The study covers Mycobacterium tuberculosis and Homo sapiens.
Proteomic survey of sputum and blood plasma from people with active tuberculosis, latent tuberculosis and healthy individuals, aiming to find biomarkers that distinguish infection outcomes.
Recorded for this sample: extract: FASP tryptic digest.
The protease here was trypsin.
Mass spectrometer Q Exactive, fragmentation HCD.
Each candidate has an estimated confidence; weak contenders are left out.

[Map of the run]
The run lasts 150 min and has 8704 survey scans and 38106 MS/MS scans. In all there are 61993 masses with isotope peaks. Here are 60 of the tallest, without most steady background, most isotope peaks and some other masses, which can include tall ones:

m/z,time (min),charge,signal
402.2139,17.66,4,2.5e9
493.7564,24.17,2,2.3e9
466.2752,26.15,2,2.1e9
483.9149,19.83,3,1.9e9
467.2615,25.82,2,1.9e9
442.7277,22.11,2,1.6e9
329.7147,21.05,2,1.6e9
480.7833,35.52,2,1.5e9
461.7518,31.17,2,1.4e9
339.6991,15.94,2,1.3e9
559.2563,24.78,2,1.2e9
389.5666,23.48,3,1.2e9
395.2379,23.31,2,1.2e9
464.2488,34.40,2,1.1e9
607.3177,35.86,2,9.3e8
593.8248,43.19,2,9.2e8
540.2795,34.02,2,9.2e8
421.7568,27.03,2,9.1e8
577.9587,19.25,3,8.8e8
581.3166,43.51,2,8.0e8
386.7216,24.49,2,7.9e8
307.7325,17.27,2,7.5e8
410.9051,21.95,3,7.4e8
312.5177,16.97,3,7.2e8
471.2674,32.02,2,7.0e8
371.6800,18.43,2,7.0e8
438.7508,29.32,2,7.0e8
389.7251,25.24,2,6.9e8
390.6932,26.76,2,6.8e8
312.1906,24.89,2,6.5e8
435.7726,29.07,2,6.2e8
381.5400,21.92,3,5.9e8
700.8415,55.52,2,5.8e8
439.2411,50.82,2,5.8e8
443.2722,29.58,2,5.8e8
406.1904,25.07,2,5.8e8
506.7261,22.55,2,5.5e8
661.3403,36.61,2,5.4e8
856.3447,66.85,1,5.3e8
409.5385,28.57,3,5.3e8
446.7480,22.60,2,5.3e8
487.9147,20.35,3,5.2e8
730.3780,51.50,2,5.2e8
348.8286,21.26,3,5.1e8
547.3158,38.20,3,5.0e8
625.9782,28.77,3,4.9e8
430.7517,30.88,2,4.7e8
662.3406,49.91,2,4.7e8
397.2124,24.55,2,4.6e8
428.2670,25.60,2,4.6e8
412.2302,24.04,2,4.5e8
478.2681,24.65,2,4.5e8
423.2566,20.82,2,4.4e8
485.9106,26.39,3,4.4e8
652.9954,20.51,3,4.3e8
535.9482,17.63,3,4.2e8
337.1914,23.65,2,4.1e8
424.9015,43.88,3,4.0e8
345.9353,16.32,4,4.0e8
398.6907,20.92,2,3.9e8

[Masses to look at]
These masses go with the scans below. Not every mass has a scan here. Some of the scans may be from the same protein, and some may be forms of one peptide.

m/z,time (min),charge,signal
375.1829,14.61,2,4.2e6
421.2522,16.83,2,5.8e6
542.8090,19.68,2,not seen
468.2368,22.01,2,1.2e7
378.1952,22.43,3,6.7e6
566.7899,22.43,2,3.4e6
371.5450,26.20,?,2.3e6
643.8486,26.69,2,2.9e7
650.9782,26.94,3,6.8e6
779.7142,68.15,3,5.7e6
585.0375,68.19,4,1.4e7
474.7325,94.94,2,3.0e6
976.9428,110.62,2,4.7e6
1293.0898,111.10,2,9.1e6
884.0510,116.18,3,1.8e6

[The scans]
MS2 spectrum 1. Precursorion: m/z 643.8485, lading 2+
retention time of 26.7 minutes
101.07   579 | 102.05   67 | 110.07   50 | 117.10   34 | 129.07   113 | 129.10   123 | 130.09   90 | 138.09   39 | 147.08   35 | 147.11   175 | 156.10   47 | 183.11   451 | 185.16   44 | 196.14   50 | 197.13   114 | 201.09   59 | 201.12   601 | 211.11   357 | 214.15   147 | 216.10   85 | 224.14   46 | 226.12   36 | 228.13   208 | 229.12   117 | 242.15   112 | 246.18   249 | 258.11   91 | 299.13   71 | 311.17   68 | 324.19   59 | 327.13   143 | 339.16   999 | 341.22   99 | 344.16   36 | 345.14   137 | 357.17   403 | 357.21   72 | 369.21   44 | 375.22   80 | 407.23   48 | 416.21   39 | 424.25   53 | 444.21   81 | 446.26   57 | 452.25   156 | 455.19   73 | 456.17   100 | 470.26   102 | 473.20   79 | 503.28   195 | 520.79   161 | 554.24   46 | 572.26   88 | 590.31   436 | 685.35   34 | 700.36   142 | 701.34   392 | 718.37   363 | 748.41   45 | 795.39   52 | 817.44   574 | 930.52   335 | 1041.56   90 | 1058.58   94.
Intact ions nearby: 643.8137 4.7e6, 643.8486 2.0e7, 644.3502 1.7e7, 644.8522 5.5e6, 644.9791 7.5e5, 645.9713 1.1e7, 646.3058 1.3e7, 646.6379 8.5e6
Fragment ions: 147.11: y1, 246.18: y2, 375.22: y3, 446.26: y4, 503.28: y5, 590.31: y6, 718.37: y7, 817.44: y8, 930.52: y9, 1058.58: y10, 229.12: b2, 357.17: b3, 470.26: b4, 129.10: y1-H2O, 130.09: y1-NH3, 357.21: y3-H2O, 700.36: y7-H2O, 701.34: y7-NH3, 1041.56: y10-NH3, 520.79: y10-H2O 2+, 211.11: b2-H2O, 339.16: b3-H2O, 452.25: b4-H2O, 102.05: a1, 201.12: a2, 129.07: internal GA, 201.09: internal AE, 214.15: internal QL-CO, 216.10: internal QS, 228.13: internal VQ, 242.15: internal QL, 258.11: internal GAE, 341.22: internal VQL, 344.16: internal QSGA, 345.14: internal SGAE, 101.07: imm(Q)
Leading candidate: EVQLVQSGAEVK (0.99)
Source protein: Immunoglobulin heavy variable 5-51 (IGHV5-51, A0A0C4DH38) (or a close relative)

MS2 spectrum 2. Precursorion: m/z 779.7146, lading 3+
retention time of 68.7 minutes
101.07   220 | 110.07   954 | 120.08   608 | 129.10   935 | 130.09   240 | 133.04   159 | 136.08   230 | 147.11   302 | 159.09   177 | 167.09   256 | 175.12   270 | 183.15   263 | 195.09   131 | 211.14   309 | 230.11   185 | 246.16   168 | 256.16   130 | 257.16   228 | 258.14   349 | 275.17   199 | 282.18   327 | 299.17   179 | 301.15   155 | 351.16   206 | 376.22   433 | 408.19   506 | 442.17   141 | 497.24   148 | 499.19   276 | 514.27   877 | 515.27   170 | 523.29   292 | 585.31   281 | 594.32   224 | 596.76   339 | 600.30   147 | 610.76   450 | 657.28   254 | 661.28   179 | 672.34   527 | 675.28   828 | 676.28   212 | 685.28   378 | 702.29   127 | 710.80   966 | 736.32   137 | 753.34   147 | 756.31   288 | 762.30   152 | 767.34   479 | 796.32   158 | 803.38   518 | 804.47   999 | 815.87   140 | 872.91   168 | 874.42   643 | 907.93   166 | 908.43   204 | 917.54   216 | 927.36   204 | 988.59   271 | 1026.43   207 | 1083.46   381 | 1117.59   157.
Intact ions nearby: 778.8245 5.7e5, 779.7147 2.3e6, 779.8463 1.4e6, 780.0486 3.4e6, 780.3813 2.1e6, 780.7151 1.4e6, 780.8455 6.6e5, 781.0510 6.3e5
Fragment ions: 147.11: y1, 275.17: y2, 376.22: y3, 523.29: y4, 594.32: y5, 804.47: y7, 917.54: y8, 301.15: b3, 796.32: b7, 927.36: b8, 1026.43: b9, 1083.46: b10, 610.76: b11 2+, 675.28: b12 2+, 710.80: b13 2+, 767.34: b14 2+, 815.87: b15 2+, 907.93: b17 2+, 129.10: y1-H2O, 130.09: y1-NH3, 257.16: y2-H2O, 258.14: y2-NH3, 702.29: b13-NH3 2+, 167.09: internal GH-CO, 183.15: internal LP-CO, 195.09: internal GH, 211.14: internal LP, 230.11: internal TQ, 282.18: internal ALP, 101.07: imm(Q), 110.07: imm(H), 120.08: imm(F), 133.04: imm(C(cam)), 908.43: b17 2+ iso1
Leading candidate: KGDTFSC(+57.02)MVGHEALPLAFTQK (0.99)
Source protein: Immunoglobulin heavy constant alpha 1 (IGHA1, P01876)

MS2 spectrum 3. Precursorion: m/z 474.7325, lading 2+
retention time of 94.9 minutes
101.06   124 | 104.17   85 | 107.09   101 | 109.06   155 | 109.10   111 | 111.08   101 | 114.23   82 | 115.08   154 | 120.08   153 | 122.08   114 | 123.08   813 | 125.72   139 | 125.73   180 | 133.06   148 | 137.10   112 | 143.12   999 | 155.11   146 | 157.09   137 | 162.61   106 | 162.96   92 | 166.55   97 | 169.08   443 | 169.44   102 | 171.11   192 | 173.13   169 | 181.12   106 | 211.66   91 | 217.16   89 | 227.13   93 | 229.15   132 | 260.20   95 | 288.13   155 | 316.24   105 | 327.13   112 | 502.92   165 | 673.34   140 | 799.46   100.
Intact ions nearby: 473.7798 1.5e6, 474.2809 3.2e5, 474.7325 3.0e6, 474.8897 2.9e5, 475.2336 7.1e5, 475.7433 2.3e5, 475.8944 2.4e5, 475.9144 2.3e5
Fragment ions: none made
Leading candidate: not identified

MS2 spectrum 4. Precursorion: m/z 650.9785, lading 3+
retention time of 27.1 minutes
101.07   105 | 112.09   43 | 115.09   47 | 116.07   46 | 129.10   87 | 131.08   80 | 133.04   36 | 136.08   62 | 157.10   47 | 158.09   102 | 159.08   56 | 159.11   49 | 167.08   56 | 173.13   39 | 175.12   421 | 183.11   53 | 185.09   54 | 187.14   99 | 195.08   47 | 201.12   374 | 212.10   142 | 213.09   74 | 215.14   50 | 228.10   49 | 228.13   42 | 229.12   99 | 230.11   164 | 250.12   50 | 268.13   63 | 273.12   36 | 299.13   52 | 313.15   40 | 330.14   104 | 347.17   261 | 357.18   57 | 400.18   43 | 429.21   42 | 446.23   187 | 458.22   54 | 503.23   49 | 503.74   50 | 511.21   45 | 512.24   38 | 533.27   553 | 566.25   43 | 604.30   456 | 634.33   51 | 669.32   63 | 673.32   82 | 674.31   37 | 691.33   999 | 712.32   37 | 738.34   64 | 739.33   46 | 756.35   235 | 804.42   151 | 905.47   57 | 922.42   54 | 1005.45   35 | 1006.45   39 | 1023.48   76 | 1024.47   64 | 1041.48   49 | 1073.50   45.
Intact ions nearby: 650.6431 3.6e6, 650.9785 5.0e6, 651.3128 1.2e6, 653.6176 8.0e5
Fragment ions: none made
Leading candidate: no reliable match

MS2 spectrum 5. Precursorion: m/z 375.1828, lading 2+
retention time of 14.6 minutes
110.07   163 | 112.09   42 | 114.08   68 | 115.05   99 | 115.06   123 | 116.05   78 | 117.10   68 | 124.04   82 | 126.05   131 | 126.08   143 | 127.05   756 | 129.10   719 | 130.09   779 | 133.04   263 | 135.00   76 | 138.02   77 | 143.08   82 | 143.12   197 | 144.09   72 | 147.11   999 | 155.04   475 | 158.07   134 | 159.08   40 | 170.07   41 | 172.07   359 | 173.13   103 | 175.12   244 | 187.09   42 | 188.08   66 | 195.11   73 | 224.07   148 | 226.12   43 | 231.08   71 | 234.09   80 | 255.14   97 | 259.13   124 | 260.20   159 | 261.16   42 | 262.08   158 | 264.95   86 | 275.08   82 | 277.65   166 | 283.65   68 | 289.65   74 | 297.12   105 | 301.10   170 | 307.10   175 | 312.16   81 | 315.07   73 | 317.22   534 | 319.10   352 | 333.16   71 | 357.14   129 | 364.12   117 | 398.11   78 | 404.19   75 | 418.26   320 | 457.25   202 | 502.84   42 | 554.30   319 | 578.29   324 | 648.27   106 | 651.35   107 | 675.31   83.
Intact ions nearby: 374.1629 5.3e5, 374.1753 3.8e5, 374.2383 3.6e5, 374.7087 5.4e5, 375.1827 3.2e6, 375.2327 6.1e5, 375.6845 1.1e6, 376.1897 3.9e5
Fragment ions: 147.11: y1, 260.20: y2, 317.22: y3, 418.26: y4, 578.29: y5, 289.65: y5 2+, 172.07: b2, 129.10: y1-H2O, 130.09: y1-NH3, 675.31: y6-NH3, 155.04: b2-NH3, 315.07: b3-NH3, 301.10: internal C(+57.02)TG-H2O, 319.10: internal C(+57.02)TG, 133.04: imm(C(cam))
Leading candidate: GNC(+57.02)TGIK (0.98)
Source protein: Alpha-amylase 1A (AMY1A, P0DUB6) (or a close relative)

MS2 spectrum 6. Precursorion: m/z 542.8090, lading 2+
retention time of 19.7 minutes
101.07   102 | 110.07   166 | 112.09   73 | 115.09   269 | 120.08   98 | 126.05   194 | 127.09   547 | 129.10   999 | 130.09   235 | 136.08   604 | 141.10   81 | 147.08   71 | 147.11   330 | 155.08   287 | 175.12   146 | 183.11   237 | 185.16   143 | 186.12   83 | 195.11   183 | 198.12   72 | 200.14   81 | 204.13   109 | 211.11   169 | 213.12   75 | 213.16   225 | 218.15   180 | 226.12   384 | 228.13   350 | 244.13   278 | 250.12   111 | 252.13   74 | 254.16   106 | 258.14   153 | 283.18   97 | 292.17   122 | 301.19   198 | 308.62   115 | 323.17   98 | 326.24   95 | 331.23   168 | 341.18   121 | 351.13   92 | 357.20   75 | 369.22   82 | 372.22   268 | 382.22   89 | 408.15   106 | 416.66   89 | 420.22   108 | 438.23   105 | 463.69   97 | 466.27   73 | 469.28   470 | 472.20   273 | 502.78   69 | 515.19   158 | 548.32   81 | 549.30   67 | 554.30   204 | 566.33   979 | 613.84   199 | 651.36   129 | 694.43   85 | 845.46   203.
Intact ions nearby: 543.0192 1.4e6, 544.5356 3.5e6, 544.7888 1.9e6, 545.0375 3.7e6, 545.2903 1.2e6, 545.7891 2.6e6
Fragment ions: 147.11: y1, 372.22: y3, 469.28: y4, 566.33: y5, 694.43: y6, 228.13: b2, 357.20: b6 2+, 129.10: y1-H2O, 130.09: y1-NH3, 258.14: y2-NH3, 549.30: y5-NH3, 211.11: b2-NH3, 200.14: a2, 292.17: internal PPP, 323.17: internal PPQ, 420.22: internal PPPQ, 101.07: imm(Q), 136.08: imm(Y)
Leading candidate: LNYKPPPQK (0.99)
Source protein: Rho GDP-dissociation inhibitor 2 (ARHGDIB, P52566)

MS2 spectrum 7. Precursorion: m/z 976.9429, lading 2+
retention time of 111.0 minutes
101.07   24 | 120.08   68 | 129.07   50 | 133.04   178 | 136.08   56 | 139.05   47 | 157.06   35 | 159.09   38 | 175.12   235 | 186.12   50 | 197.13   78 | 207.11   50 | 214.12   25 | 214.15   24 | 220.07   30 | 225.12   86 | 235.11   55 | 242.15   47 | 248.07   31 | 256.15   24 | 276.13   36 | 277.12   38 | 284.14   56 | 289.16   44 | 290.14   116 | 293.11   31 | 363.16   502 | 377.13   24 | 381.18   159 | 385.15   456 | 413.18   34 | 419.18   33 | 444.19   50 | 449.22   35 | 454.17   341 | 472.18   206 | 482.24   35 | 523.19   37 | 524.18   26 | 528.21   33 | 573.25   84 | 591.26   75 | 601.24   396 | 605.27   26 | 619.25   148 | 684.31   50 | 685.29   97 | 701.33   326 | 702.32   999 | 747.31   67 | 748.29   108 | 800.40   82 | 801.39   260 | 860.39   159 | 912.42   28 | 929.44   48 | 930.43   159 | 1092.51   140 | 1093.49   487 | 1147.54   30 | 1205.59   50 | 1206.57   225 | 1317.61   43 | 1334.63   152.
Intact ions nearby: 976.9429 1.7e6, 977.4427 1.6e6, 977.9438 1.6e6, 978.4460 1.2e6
Fragment ions: 175.12: y1, 290.14: y2, 419.18: y3, 605.27: y4, 702.32: y5, 801.39: y6, 930.43: y7, 1093.49: y8, 1206.57: y9, 1334.63: y10, 225.12: b2, 385.15: b3, 472.18: b4, 619.25: b5, 747.31: b6, 860.39: b7, 684.31: y5-H2O, 685.29: y5-NH3, 912.42: y7-H2O, 1317.61: y10-NH3, 207.11: b2-H2O, 454.17: b4-H2O, 601.24: b5-H2O, 197.13: a2, 444.19: a4, 591.26: a5, 214.15: internal QI-CO, 220.07: internal C(+57.02)S-CO, 235.11: internal SF, 242.15: internal QI, 248.07: internal C(+57.02)S, 276.13: internal FQ, 284.14: internal PW, 293.11: internal YE, 363.16: internal SFQ, 413.18: internal PWE, 523.19: internal C(+57.02)SFQ, 528.21: internal PWED, 101.07: imm(Q), 120.08: imm(F), 133.04: imm(C(cam)), 136.08: imm(Y), 159.09: imm(W)
Leading candidate: (-17.03)-QLC(+57.02)SFQIYEVPWEDR (0.99)
Source protein: Cystatin-SA (CST2, P09228)

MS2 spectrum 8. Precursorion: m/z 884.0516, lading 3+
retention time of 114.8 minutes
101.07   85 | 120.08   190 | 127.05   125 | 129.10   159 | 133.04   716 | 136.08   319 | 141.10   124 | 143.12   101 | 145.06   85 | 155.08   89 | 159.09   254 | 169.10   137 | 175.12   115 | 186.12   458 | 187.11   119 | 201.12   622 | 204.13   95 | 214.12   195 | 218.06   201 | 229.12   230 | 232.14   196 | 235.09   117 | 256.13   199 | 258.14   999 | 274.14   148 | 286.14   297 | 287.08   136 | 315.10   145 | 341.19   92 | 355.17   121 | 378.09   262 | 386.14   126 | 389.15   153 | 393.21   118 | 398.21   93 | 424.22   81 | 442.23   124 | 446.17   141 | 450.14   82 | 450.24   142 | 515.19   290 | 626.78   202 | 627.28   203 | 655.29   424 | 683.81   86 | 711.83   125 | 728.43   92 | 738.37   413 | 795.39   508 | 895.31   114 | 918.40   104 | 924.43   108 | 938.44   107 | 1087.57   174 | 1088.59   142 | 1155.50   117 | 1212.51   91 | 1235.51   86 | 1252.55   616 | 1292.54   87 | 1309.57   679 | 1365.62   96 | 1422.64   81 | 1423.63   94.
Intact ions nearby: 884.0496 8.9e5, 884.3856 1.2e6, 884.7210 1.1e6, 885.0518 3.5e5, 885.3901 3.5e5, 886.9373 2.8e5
Fragment ions: 204.13: y2, 398.21: y3, 795.39: y6, 924.43: y7, 1155.50: y9, 1212.51: y10, 1309.57: y11, 655.29: y11 2+, 1422.64: y12, 711.83: y12 2+, 229.12: b2, 389.15: b3, 446.17: b4, 129.10: y1-H2O, 186.12: y2-H2O, 187.11: y2-NH3, 1292.54: y11-NH3, 201.12: a2, 256.13: internal SVS-H2O, 274.14: internal SVS, 378.09: internal C(+57.02)GC(+57.02), 515.19: internal PGC(+57.02)AE, 133.04: imm(C(cam)), 136.08: imm(Y), 159.09: imm(W), 1423.63: y12 iso1
Leading candidate: DLC(+57.02)GC(+57.02)YSVSSVLPGC(+57.02)AEPWNH(+57.02)GK (0.55) / DLC(+57.02)GC(+57.02)YSVSSVLPGC(+57.02)AE(+57.02)PWNHGK (0.20)
Localization is not certain.
Source protein: Immunoglobulin heavy constant alpha 1 (IGHA1, P01876), if the peptide is right

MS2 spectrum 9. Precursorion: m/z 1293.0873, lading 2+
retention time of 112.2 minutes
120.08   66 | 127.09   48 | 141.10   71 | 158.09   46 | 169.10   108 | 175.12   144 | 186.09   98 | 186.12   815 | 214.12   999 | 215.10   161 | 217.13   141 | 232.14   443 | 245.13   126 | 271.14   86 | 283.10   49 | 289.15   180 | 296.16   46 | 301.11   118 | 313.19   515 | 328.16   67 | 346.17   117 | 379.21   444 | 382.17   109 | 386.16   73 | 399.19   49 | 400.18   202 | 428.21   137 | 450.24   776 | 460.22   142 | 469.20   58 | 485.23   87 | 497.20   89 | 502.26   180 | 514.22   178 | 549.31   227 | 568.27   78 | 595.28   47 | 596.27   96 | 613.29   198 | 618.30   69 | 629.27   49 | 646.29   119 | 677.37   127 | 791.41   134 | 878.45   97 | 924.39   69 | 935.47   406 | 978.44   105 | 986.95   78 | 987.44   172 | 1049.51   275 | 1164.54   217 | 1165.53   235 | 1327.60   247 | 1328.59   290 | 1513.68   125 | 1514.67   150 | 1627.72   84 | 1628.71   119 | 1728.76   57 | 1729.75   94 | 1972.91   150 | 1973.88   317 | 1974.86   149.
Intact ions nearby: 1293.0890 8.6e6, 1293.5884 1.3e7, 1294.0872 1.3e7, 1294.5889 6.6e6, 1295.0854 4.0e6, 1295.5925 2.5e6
Fragment ions: 175.12: y1, 232.14: y2, 379.21: y3, 450.24: y4, 549.31: y5, 677.37: y6, 791.41: y7, 878.45: y8, 935.47: y9, 1049.51: y10, 1164.54: y11, 1327.60: y12, 1513.68: y13, 1627.72: y14, 1728.76: y15, 986.95: y17 2+, 214.12: b2, 313.19: b3, 428.21: b4, 485.23: b5, 613.29: b6, 158.09: y1-NH3, 978.44: y17-NH3 2+, 296.16: b3-NH3, 595.28: b6-H2O, 596.27: b6-NH3, 186.12: a2, 186.09: internal GQ, 215.10: internal VD, 217.13: internal PF-CO, 245.13: internal PF, 301.11: internal DGQ, 328.16: internal PFT-H2O, 346.17: internal PFT, 400.18: internal VDGQ, 460.22: internal PFTN, 646.29: internal PFTNW, 120.08: imm(F), 987.44: y17 2+ iso1, 1328.59: y12 iso1, 1514.67: y13 iso1, 1628.71: y14 iso1, 1729.75: y15 iso1
Leading candidate: NVVDGQPFTNWYDNGSNQVAFGR (0.99)
Source protein: Alpha-amylase 1A (AMY1A, P0DUB6) (or a close relative)

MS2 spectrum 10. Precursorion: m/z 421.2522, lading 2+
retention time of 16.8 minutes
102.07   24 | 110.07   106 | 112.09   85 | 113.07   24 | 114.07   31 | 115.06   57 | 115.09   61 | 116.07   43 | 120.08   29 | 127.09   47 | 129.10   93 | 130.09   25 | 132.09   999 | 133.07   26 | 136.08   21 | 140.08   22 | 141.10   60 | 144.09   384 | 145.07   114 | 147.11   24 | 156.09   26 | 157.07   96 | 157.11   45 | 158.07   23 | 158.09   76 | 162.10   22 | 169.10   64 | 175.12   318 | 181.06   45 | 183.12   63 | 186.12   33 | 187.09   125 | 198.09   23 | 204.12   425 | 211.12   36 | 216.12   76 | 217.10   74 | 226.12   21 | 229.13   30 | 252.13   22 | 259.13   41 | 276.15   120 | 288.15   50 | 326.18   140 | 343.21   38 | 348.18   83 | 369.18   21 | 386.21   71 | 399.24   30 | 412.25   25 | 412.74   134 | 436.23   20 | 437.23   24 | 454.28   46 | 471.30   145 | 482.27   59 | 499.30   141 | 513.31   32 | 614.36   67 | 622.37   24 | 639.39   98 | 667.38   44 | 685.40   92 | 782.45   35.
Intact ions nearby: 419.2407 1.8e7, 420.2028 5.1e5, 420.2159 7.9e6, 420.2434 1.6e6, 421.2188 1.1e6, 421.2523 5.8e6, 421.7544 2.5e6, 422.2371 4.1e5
Fragment ions: 175.12: y1, 343.21: y3, 513.31: y5, 614.36: y6, 685.40: y7, 386.21: b4, 499.30: b5, 667.38: b7, 157.11: y1-H2O, 158.09: y1-NH3, 229.13: y2-NH3, 326.18: y3-NH3, 211.12: b2-NH3, 369.18: b4-NH3, 482.27: b5-NH3, 471.30: a5, 639.39: a7, 412.25: prec-H2O 2+, 412.74: prec-NH3 2+, 112.09: imm(R-NH3)
Leading candidate: RATGIPAR (0.99)
Source protein: Immunoglobulin kappa variable 3D-11 (IGKV3D-11, A0A0A0MRZ8) (or a close relative)

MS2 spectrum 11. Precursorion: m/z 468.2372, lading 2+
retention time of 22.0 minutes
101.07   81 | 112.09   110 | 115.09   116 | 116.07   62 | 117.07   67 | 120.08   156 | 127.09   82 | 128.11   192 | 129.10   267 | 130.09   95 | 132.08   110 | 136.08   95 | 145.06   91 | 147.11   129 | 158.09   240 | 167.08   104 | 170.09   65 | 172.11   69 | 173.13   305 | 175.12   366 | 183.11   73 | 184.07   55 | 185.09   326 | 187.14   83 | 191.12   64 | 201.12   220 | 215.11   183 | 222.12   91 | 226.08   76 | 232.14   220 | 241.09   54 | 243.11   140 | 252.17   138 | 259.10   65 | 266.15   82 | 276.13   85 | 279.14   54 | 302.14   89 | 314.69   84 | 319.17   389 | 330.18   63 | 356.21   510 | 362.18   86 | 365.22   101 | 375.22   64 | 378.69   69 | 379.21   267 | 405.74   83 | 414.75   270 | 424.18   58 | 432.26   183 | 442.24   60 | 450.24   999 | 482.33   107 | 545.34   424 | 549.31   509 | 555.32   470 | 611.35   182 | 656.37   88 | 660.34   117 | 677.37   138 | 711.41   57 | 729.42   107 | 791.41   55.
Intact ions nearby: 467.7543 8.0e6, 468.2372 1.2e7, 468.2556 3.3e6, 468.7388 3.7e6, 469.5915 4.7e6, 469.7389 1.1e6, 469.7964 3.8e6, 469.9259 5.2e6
Against scan 9, the neutral mass is about 1649.70 Da lighter. Recurring here: scan 9's y1, y2, y3, y4, y5, y6 and y7.
Fragment ions: 175.12: y1, 232.14: y2, 379.21: y3, 450.24: y4, 549.31: y5, 677.37: y6, 791.41: y7, 145.06: b2, 259.10: b3, 158.09: y1-NH3, 215.11: y2-NH3, 362.18: y3-NH3, 660.34: y6-NH3, 241.09: b3-H2O, 117.07: a2, 101.07: imm(Q), 112.09: imm(R-NH3), 120.08: imm(F)
Leading candidate: GSNQVAFGR (0.99)
Source protein: Alpha-amylase 1A (AMY1A, P0DUB6) (or a close relative)

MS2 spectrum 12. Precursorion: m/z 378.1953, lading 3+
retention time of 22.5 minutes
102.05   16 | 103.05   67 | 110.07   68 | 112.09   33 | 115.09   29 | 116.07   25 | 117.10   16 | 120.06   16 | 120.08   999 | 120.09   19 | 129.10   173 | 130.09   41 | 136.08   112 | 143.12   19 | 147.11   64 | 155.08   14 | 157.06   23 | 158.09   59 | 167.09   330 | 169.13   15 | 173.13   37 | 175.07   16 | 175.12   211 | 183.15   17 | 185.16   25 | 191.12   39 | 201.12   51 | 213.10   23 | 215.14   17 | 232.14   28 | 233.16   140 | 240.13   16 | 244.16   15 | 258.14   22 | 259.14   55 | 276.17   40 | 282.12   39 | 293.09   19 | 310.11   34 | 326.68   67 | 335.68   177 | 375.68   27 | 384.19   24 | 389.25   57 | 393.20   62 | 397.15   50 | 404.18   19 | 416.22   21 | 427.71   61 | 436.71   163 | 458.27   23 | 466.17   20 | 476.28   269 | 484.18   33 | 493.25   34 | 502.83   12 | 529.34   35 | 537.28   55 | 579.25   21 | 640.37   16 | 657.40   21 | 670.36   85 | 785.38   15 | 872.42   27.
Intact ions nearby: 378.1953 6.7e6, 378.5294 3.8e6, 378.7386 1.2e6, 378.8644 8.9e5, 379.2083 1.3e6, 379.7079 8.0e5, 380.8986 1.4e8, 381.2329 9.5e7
Fragment ions: 147.11: y1, 259.14: y5 2+, 785.38: y8, 393.20: y8 2+, 436.71: y9 2+, 872.42: b9, 129.10: y1-H2O, 130.09: y1-NH3, 427.71: y9-H2O 2+, 233.16: a2, 120.08: imm(F)
Leading candidate: LFSGPNAANNK (0.99)
Source protein: Spermatid perinuclear RNA-binding protein (STRBP, Q96SI9)

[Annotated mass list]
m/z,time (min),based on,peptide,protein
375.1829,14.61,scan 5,GNC(+57.02)TGIK,AMY1A (or a close relative)
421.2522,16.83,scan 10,RATGIPAR,IGKV3D-11 (or a close relative)
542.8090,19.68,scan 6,LNYKPPPQK,ARHGDIB
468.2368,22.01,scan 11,GSNQVAFGR,AMY1A (or a close relative)
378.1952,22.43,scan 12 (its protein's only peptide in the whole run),LFSGPNAANNK,STRBP (rests on one peptide)
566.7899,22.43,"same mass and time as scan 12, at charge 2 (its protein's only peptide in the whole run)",LFSGPNAANNK,STRBP (rests on one peptide)
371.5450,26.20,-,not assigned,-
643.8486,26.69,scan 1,EVQLVQSGAEVK,IGHV5-51 (or a close relative)
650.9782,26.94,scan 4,not assigned,-
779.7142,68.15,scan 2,KGDTFSC(+57.02)MVGHEALPLAFTQK,IGHA1
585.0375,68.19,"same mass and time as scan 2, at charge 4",KGDTFSC(+57.02)MVGHEALPLAFTQK,IGHA1
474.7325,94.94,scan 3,not assigned,-
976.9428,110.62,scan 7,(-17.03)-QLC(+57.02)SFQIYEVPWEDR,CST2
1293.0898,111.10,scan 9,NVVDGQPFTNWYDNGSNQVAFGR,AMY1A (or a close relative)
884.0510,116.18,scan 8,DLC(+57.02)GC(+57.02)YSVSSVLPGC(+57.02)AEPWNH(+57.02)GK (uncertain),"IGHA1, if the peptide is right"

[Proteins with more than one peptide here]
- Scans 5, 9 and 11: 3 peptides of Alpha-amylase 1A (AMY1A, P0DUB6). These scans cover residues 414-436 and 475-481 of its 511 residues. Each could also come from a close relative.